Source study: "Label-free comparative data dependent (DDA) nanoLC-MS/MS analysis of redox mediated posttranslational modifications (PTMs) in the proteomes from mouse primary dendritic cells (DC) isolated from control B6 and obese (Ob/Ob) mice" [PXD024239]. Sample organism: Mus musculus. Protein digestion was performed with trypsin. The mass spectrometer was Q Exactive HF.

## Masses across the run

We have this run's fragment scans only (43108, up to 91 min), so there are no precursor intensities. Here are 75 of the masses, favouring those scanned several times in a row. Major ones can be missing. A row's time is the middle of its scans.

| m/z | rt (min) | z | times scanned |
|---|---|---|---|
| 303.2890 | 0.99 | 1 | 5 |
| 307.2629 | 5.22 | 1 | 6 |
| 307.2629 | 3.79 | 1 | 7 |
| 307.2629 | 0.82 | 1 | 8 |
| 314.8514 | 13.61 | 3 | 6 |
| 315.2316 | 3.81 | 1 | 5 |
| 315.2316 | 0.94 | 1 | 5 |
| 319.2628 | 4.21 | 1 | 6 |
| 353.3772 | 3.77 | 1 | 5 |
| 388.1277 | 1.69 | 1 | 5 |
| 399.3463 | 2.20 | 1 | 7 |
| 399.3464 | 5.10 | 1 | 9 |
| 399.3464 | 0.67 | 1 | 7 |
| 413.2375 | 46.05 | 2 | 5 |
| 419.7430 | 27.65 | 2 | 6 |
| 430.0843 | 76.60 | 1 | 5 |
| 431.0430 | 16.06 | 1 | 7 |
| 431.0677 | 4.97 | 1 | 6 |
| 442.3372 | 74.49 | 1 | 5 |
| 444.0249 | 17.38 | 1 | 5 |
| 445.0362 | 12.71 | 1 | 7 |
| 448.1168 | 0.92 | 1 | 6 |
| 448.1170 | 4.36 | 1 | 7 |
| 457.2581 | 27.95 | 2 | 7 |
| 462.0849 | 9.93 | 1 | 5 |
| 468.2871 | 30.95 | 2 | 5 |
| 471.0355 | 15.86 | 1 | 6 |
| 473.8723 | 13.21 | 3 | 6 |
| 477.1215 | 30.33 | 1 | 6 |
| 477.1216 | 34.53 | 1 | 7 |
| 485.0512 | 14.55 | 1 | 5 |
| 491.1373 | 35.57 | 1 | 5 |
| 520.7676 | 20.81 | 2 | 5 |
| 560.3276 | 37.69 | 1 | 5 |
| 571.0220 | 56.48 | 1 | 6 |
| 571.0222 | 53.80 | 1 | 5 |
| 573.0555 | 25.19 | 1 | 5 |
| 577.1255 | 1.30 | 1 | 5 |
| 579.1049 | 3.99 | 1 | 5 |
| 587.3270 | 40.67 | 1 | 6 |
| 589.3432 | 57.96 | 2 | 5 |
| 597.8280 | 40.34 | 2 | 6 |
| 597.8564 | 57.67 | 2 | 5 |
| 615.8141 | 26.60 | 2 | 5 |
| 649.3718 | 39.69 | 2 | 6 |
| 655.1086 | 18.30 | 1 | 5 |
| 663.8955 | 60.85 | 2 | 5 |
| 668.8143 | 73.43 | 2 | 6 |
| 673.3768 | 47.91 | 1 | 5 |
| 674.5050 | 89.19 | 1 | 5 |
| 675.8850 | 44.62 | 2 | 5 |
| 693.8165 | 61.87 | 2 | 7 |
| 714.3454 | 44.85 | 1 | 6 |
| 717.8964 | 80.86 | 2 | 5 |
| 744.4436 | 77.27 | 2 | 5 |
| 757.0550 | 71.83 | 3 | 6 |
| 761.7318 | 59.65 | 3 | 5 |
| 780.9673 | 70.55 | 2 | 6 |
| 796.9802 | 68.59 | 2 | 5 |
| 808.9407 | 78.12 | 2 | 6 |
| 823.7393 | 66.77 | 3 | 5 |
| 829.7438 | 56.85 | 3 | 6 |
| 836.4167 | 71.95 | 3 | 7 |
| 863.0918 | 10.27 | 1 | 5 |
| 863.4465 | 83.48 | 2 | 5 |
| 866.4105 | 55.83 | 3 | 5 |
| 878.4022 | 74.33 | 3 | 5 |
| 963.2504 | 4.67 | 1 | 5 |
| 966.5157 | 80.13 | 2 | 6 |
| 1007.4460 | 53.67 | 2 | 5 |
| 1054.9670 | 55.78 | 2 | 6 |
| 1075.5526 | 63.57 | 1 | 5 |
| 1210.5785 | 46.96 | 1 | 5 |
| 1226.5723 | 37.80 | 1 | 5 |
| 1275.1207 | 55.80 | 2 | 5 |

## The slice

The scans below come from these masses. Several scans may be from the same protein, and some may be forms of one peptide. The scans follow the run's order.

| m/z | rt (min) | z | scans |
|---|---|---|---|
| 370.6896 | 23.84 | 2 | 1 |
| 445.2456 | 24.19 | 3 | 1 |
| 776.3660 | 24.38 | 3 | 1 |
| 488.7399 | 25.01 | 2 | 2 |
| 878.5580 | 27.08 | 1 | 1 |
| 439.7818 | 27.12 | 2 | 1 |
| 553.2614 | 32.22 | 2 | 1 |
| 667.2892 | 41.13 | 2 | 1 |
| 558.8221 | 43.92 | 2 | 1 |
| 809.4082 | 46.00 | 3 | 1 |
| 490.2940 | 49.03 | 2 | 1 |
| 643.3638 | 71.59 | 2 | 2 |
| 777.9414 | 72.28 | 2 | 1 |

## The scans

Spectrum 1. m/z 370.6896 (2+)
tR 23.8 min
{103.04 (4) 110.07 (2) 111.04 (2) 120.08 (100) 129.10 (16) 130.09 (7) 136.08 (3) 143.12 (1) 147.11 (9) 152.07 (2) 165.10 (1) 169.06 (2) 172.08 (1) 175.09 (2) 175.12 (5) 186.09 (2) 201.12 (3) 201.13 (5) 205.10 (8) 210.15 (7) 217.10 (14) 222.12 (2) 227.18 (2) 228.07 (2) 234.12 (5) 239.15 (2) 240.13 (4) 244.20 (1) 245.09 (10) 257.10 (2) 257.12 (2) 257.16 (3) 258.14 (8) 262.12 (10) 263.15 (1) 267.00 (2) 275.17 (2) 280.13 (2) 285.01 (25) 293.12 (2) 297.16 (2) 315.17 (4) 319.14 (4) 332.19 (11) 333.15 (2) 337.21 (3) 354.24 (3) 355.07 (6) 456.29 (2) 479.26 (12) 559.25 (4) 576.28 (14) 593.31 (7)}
Best match: FGFGGQK (moderate) or FGGFGQK (very weak)
The order of two neighbouring residues is in doubt.
Source protein: Far upstream element-binding protein 2 (Khsrp, Q3U0V1), if the peptide is right
Peak identities (top candidate):
imm. F	120.08
y1-H2O	129.10
y1-NH3	130.09
y1	147.11
internal-GQ	186.09
b2	205.10
y2-H2O	257.16
y2-NH3	258.14
internal-GFG	262.12
y2	275.17
y6²⁺	297.16
y3-NH3	315.17
internal-GFGG	319.14
y3	332.19
y6-NH3	576.28
y6	593.31

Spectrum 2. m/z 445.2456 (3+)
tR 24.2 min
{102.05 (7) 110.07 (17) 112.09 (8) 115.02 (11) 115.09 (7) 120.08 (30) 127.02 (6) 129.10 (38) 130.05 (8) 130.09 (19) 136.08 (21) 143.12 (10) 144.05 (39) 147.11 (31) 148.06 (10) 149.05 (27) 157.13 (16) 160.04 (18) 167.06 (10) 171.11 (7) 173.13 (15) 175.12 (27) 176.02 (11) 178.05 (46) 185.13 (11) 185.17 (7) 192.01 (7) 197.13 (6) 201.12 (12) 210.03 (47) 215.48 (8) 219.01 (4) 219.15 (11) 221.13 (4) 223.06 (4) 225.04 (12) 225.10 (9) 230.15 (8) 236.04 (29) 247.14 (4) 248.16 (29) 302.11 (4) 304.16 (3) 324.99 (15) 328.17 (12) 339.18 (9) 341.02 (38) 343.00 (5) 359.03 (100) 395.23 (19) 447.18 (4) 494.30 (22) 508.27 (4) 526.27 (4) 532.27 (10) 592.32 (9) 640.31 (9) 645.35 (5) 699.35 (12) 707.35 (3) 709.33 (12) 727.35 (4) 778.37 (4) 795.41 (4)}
Best match: GNRPTNSIVFTK (very strong)
Source protein: Glucose-6-phosphate isomerase (Gpi, P06745)
Peak identities:
imm. R-NH3	112.09
imm. F	120.08
y1-H2O	129.10
y1-NH3	130.09
y1	147.11
y2-H2O	230.15
y2	248.16
b3	328.17
y3	395.23
y4	494.30
b5-H2O	508.27
b5	526.27
b6	640.31
a7	699.35
b7-H2O	709.33
b7	727.35

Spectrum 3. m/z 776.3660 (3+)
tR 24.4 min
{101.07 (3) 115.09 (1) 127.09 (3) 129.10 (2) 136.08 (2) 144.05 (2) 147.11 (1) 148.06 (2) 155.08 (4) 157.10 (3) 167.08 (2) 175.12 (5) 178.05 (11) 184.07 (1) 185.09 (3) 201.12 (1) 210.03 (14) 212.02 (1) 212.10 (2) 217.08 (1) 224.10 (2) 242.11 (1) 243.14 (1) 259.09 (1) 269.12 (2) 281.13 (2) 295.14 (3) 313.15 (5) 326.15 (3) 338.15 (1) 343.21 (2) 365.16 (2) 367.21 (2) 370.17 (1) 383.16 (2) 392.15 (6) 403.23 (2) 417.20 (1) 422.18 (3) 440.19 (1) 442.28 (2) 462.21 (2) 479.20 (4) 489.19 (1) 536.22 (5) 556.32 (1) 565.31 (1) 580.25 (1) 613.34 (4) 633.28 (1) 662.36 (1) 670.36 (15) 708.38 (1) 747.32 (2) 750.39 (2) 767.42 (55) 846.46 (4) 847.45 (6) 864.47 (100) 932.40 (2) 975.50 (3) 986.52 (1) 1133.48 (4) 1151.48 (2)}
Best match: GGGGPGGGGPGGGGASGGPSQPPGGGGPGIR (strong)
Source protein: Far upstream element-binding protein 2 (Khsrp, Q3U0V1)
Peak identities:
imm. Q	101.07
internal-GP-CO	127.09
internal-GP	155.08
internal-PS-CO	157.10
internal-PS-H2O	167.08
y1	175.12
internal-PS	185.09
internal-GGP	212.10
internal-GPS-H2O	224.10
internal-GPS	242.11
internal-GGGP	269.12
internal-PSQ-H2O	295.14
internal-PSQ	313.15
b5	326.15
b6-H2O	365.16
internal-GPSQ	370.17
b7-H2O	422.18
b7	440.19
y4	442.28
b8-H2O	479.20
b9-H2O	536.22
y6	556.32
y7	613.34
b10-H2O	633.28
y8	670.36
b12-H2O	747.32
y9-NH3	750.39
y9	767.42
y10-NH3	847.45
y10	864.47
b15-H2O	932.40
y11-NH3	975.50
b18-H2O	1133.48
b18	1151.48

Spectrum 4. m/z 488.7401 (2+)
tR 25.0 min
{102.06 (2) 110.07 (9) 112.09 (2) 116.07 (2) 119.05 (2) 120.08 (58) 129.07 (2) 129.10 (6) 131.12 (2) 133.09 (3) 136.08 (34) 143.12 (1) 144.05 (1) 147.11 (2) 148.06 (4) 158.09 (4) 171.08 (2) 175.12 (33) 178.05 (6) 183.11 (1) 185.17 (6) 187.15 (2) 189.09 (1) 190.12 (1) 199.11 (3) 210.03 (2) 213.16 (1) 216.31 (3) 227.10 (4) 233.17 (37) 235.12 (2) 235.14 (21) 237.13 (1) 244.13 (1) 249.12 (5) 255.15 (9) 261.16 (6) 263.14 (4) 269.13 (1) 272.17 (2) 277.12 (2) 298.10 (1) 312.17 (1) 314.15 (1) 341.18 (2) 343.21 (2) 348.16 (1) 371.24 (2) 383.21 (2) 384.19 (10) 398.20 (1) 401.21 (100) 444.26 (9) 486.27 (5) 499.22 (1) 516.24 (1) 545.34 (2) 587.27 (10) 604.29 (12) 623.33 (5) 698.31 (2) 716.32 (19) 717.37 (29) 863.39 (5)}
Best match: LFEADPER (very strong)
Source protein: Glucose-6-phosphate isomerase (Gpi, P06745)
Peak identities:
imm. E	102.06
imm. R-NH3	112.09
imm. F	120.08
y1-NH3	158.09
y1	175.12
internal-PE-CO	199.11
internal-PE	227.10
a2	233.17
internal-FE-CO	249.12
b2	261.16
internal-FE	277.12
internal-FEA	348.16
y3-H2O	383.21
y3-NH3	384.19
y3	401.21
y4-NH3	499.22
y4	516.24
y5	587.27
y6-H2O	698.31
y6	716.32
y7	863.39

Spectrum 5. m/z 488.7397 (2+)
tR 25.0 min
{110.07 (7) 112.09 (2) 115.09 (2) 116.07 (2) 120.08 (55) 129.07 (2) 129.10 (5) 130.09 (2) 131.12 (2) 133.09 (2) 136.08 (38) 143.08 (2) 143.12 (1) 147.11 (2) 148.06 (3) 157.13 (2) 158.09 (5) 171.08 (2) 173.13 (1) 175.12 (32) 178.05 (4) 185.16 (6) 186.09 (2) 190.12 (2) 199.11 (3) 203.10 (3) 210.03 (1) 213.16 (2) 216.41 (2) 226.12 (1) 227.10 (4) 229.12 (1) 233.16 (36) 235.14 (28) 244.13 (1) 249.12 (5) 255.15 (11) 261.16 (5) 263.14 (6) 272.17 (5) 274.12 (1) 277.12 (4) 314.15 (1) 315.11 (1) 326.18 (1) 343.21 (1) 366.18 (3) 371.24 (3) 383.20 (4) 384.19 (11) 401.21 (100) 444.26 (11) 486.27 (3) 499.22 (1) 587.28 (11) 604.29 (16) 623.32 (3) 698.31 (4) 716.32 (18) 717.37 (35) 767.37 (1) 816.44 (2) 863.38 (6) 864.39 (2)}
Same precursor as scan 4 and at about the same time. Shared peaks include scan 4's b2, y1, y3, y5 and y6.
Best match: LFEADPER (very strong)
Source protein: Glucose-6-phosphate isomerase (Gpi, P06745)
Peak identities:
imm. R-NH3	112.09
imm. F	120.08
y1-NH3	158.09
y1	175.12
internal-PE-CO	199.11
internal-PE	227.10
a2	233.16
internal-FE-CO	249.12
b2	261.16
internal-FE	277.12
y3-H2O	383.20
y3-NH3	384.19
y3	401.21
y4-NH3	499.22
y5	587.28
y6-H2O	698.31
y6	716.32

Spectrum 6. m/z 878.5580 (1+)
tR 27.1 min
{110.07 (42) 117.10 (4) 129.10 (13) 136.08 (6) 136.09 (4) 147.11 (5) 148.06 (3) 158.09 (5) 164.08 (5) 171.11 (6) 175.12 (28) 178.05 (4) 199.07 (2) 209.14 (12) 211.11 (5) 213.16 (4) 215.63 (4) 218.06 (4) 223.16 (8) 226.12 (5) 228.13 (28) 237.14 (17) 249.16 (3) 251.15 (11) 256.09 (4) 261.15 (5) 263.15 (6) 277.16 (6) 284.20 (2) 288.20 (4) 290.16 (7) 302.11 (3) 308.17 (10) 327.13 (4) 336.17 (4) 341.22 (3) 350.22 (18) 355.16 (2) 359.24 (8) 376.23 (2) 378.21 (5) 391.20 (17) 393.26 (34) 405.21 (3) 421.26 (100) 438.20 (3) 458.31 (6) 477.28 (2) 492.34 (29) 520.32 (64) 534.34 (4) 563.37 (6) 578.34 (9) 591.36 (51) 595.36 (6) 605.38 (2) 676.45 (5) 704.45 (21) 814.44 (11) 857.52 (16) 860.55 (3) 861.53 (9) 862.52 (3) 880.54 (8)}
Best match: AVLHVALR (very strong)
Source protein: Glucose-6-phosphate isomerase (Gpi, P06745)
Peak identities:
imm. H	110.07
b2	171.11
y1	175.12
internal-HV-CO	209.14
internal-VL	213.16
internal-LH-CO	223.16
internal-HV	237.14
internal-LH	251.15
b3	284.20
y2	288.20
internal-HVA	308.17
internal-VLH	350.22
y3	359.24
a4	393.26
b4	421.26
y4	458.31
b5	520.32
a6	563.37
y5-NH3	578.34
b6	591.36
y5	595.36
a7	676.45
b7	704.45
p-H2O	860.55
p-NH3	861.53

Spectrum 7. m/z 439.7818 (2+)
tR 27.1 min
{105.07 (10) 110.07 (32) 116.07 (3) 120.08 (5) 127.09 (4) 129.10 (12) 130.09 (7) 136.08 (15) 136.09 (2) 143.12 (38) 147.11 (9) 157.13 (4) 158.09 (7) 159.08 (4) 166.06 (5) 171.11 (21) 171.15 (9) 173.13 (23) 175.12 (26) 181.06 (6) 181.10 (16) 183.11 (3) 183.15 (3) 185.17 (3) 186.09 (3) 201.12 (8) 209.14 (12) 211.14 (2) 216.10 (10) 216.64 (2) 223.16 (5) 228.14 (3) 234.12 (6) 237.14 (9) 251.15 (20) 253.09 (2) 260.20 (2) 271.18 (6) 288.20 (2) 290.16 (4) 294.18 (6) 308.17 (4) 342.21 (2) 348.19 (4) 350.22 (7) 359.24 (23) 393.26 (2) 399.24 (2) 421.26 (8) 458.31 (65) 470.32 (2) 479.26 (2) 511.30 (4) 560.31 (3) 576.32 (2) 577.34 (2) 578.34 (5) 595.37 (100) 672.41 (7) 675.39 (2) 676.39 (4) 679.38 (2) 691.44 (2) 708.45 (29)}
Same neutral mass as scan 6, at another charge and at about the same time. Recurring here: scan 6's b2, b4, y1, y2, y3, y4 and y5.
Best match: AVLHVALR (very strong)
Source protein: Glucose-6-phosphate isomerase (Gpi, P06745)
Peak identities:
imm. H	110.07
a2	143.12
y1-NH3	158.09
b2	171.11
y1	175.12
internal-HV-CO	209.14
internal-LH-CO	223.16
internal-HV	237.14
internal-LH	251.15
y2-NH3	271.18
y2	288.20
internal-HVA	308.17
y3-NH3	342.21
internal-VLH	350.22
y3	359.24
a4	393.26
b4	421.26
y4	458.31
y5-NH3	578.34
y5	595.37
y6	708.45

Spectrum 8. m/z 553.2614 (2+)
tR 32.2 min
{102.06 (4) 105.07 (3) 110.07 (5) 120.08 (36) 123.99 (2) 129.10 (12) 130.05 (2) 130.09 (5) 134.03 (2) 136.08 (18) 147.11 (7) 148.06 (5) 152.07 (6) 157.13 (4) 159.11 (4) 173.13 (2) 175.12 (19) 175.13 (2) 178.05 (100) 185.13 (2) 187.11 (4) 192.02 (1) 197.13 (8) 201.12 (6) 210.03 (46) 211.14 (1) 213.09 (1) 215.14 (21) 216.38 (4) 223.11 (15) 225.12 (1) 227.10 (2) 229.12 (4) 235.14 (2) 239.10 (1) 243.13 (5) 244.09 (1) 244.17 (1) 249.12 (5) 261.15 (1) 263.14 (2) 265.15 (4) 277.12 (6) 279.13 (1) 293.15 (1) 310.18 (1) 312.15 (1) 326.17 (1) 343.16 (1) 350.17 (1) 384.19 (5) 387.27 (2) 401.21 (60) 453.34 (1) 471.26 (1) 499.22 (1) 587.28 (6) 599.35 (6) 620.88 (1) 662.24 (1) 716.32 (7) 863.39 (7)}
Against scan 4, the neutral mass is about 129.04 Da heavier. Shared peaks include that scan's y1, y3, y5, y6 and y7.
Best match: ELFEADPER (very strong)
Source protein: Glucose-6-phosphate isomerase (Gpi, P06745)
Peak identities:
a1	102.06
imm. F	120.08
y1	175.12
a2	215.14
b2-H2O	225.12
b2	243.13
y3-NH3	384.19
y3	401.21
y4-NH3	499.22
y5	587.28
y6	716.32
y7	863.39

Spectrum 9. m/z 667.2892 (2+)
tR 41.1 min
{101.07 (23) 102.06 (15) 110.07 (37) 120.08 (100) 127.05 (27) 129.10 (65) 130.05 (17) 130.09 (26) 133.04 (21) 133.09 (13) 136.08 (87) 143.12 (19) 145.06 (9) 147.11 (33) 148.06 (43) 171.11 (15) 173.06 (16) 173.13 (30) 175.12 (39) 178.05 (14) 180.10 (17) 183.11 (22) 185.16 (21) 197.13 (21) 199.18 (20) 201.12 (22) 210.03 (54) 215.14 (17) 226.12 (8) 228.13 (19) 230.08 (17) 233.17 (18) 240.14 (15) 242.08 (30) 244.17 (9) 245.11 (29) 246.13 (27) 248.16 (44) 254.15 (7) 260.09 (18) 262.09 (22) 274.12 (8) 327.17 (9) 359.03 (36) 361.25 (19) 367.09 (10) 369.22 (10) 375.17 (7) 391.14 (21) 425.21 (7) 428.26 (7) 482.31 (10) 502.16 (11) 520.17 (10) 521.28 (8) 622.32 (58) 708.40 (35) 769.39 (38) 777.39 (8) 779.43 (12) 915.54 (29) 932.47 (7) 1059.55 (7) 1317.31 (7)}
Best match: GDNDYFTC(cam)ITK (very strong)
Source protein: DnaJ homolog subfamily C member 2 (Dnajc2, P54103)
Peak identities:
imm. F	120.08
y1-H2O	129.10
y1-NH3	130.09
imm. C(cam)	133.04
imm. Y	136.08
a2	145.06
y1	147.11
b2	173.06
y2	248.16
y3	361.25
internal-TC(cam)I	375.17
y4	521.28
y5	622.32
y6	769.39

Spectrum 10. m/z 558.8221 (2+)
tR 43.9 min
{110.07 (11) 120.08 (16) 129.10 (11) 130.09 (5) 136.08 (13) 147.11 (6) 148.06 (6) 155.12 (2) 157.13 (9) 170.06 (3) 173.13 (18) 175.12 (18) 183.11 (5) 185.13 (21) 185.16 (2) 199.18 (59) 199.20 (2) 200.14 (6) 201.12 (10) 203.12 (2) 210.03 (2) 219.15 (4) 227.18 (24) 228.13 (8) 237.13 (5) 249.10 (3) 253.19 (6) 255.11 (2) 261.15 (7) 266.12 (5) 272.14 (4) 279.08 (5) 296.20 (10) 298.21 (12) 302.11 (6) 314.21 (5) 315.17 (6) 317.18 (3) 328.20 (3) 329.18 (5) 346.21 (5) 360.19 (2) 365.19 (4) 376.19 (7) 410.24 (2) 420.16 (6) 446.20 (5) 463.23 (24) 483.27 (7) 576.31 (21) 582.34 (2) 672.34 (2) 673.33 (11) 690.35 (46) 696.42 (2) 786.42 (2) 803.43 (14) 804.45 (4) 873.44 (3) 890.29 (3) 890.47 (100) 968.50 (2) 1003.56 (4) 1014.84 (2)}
Best match: LLSLNLSSNR (very strong)
Source protein: Nuclear RNA export factor 1 (Nxf1, Q99JX7)
Peak identities:
internal-LS-CO	173.13
y1	175.12
internal-LS-H2O	183.11
a2	199.18
internal-LN-CO	200.14
internal-LS	201.12
b2	227.18
internal-LN	228.13
y2-NH3	272.14
b3-H2O	296.20
b3	314.21
internal-SLN	315.17
y3	376.19
y4-NH3	446.20
y4	463.23
y5	576.31
y6-H2O	672.34
y6-NH3	673.33
y6	690.35
y7-NH3	786.42
y7	803.43
y8-NH3	873.44
y8	890.47
y9	1003.56

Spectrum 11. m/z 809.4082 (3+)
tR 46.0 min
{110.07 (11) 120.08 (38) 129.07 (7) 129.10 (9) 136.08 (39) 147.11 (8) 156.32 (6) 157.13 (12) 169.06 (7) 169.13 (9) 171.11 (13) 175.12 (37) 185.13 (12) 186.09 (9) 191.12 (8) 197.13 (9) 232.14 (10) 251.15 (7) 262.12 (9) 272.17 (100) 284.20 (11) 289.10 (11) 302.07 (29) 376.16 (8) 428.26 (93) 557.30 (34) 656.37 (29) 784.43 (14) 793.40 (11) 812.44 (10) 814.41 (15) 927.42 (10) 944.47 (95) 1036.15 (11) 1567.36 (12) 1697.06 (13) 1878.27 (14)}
Best match: GQGTAITHALTSASSVC(cam)QVEPVGR (strong)
Source protein: DnaJ homolog subfamily C member 2 (Dnajc2, P54103)
Peak identities:
imm. H	110.07
internal-AI-CO	157.13
b2-NH3	169.06
internal-PV-CO	169.13
y1	175.12
internal-AI	185.13
b2	186.09
internal-PV	197.13
y2	232.14
internal-C(cam)Q	289.10
y4	428.26
y5	557.30
y6	656.37
y7	784.43
y8-NH3	927.42
y8	944.47

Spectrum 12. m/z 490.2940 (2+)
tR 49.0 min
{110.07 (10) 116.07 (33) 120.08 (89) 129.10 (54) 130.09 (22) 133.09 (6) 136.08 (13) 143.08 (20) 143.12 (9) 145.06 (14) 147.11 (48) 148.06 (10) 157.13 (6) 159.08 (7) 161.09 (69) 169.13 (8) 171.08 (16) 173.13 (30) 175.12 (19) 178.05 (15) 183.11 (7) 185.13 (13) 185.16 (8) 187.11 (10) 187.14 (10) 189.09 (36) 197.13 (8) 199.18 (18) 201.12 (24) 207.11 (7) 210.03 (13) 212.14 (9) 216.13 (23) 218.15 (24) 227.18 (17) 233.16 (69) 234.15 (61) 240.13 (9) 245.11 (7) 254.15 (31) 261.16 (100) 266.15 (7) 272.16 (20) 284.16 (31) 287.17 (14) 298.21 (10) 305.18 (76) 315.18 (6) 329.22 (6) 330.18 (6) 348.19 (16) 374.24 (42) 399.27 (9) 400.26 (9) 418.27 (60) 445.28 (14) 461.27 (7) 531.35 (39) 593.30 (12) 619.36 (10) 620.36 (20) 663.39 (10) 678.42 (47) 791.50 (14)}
Best match: TSLFIIASK (very strong)
Source protein: Glucose-6-phosphate isomerase (Gpi, P06745)
Peak identities:
imm. F	120.08
y1-H2O	129.10
y1-NH3	130.09
y1	147.11
internal-IA-CO	157.13
internal-AS	159.08
a2	161.09
b2-H2O	171.08
internal-IA	185.13
b2	189.09
internal-II-CO	199.18
y4-NH3²⁺	201.12
y2-H2O	216.13
internal-II	227.18
internal-LF-CO	233.16
y2	234.15
internal-IAS-H2O	254.15
internal-LF	261.16
internal-IAS	272.16
b3-H2O	284.16
y3-H2O	287.17
internal-IIA	298.21
y3	305.18
internal-SLF-H2O	330.18
internal-SLF	348.19
internal-LFI	374.24
y4-H2O	400.26
y4	418.27
internal-FIIA	445.28
internal-SLFI	461.27
y5	531.35
y6	678.42
y7	791.50

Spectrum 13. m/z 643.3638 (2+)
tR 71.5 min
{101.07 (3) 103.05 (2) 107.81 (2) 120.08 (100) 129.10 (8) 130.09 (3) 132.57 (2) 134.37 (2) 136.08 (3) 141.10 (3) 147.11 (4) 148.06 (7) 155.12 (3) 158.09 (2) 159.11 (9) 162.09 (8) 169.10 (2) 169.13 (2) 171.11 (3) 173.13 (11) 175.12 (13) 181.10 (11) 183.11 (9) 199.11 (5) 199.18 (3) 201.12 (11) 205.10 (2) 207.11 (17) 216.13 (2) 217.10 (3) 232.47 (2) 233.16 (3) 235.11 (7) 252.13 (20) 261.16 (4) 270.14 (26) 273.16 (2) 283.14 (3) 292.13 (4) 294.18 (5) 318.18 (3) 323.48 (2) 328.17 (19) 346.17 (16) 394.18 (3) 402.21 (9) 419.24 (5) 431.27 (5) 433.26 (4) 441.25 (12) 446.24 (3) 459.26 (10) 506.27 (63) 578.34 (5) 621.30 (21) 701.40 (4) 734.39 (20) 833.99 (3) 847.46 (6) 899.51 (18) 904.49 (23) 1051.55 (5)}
Best match: ISSVPTFLFFK (very strong)
Source protein: Glutaredoxin-3 (Glrx3, Q9CQM9)
Peak identities:
imm. F	120.08
y1-H2O	129.10
y1-NH3	130.09
y1	147.11
a2	173.13
b2-H2O	183.11
b2	201.12
b3-H2O	270.14
y2	294.18
internal-PTF-H2O	328.17
internal-PTF	346.17
y3	441.25
internal-PTFL	459.26
y5	701.40
y7	899.51

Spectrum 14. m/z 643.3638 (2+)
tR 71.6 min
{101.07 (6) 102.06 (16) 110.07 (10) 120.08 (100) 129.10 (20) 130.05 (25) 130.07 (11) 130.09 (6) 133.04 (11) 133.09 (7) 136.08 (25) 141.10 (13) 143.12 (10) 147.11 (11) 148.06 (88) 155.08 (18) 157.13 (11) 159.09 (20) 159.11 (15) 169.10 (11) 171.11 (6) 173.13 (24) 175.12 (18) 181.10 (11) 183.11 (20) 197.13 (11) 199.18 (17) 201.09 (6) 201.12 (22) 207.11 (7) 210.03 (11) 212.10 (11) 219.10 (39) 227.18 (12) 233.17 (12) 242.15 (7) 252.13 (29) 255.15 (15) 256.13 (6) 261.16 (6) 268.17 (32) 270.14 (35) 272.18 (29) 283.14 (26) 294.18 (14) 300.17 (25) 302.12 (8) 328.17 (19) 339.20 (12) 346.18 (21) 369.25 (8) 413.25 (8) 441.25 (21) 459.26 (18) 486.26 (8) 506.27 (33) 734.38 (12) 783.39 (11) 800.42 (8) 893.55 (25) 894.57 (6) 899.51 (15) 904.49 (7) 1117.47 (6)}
Same precursor as scan 13 and at about the same time. The peaks in common include that scan's b2, y1, y2, y3 and y7.
Best match: ISSVPTFLFFK (very strong)
Source protein: Glutaredoxin-3 (Glrx3, Q9CQM9)
Peak identities:
imm. F	120.08
y1-H2O	129.10
y1-NH3	130.09
y1	147.11
a2	173.13
b2-H2O	183.11
b2	201.12
b3-H2O	270.14
y2	294.18
internal-PTF-H2O	328.17
internal-PTF	346.18
y3	441.25
internal-PTFL	459.26
y7	899.51

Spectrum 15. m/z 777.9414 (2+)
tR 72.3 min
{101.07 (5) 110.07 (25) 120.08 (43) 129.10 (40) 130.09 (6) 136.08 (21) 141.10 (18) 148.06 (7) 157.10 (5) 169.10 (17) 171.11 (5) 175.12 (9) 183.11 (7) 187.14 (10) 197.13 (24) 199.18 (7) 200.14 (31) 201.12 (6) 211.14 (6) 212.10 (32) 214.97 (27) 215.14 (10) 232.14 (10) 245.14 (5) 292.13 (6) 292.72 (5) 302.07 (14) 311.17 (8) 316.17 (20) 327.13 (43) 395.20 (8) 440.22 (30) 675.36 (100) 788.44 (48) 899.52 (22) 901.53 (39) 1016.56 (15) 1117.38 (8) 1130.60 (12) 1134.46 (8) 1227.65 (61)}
Best match: LTIPNDLIGC(cam)IIGR (strong)
Source protein: Poly(rC)-binding protein 2 (Pcbp2, Q61990) (or a close relative)
Peak identities:
internal-IG	171.11
y1	175.12
a2	187.14
b2-H2O	197.13
internal-IP	211.14
internal-PN	212.10
b2	215.14
y2	232.14
internal-PND	327.13
internal-IPND	440.22
y6	675.36
y7	788.44
y8	901.53
y9	1016.56
y10	1130.60
y11	1227.65

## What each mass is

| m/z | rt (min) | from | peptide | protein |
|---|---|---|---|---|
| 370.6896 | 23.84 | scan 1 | FGFGGQK (uncertain) | Khsrp, if the peptide is right |
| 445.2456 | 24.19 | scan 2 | GNRPTNSIVFTK | Gpi |
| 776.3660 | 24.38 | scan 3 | GGGGPGGGGPGGGGASGGPSQPPGGGGPGIR | Khsrp |
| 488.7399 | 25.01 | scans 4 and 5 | LFEADPER | Gpi |
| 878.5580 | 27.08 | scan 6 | AVLHVALR | Gpi |
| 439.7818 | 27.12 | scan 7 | AVLHVALR | Gpi |
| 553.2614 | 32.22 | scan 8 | ELFEADPER | Gpi |
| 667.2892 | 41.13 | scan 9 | GDNDYFTC(cam)ITK | Dnajc2 |
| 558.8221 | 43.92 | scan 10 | LLSLNLSSNR | Nxf1 |
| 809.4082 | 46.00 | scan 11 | GQGTAITHALTSASSVC(cam)QVEPVGR | Dnajc2 |
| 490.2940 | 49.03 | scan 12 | TSLFIIASK | Gpi |
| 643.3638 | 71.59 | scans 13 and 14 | ISSVPTFLFFK | Glrx3 |
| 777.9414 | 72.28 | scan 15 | LTIPNDLIGC(cam)IIGR | Pcbp2 (or a close relative) |

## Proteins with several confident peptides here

- Scans 2, 4, 5, 6, 7, 8 and 12: 5 peptides of Glucose-6-phosphate isomerase (Gpi, P06745). These scans cover residues 28-36, 97-104, 203-211 and 470-481 of its 558 residues.
- Scans 9 and 11: 2 peptides of DnaJ homolog subfamily C member 2 (Dnajc2, P54103). These scans cover residues 10-33 and 133-143 of its 621 residues.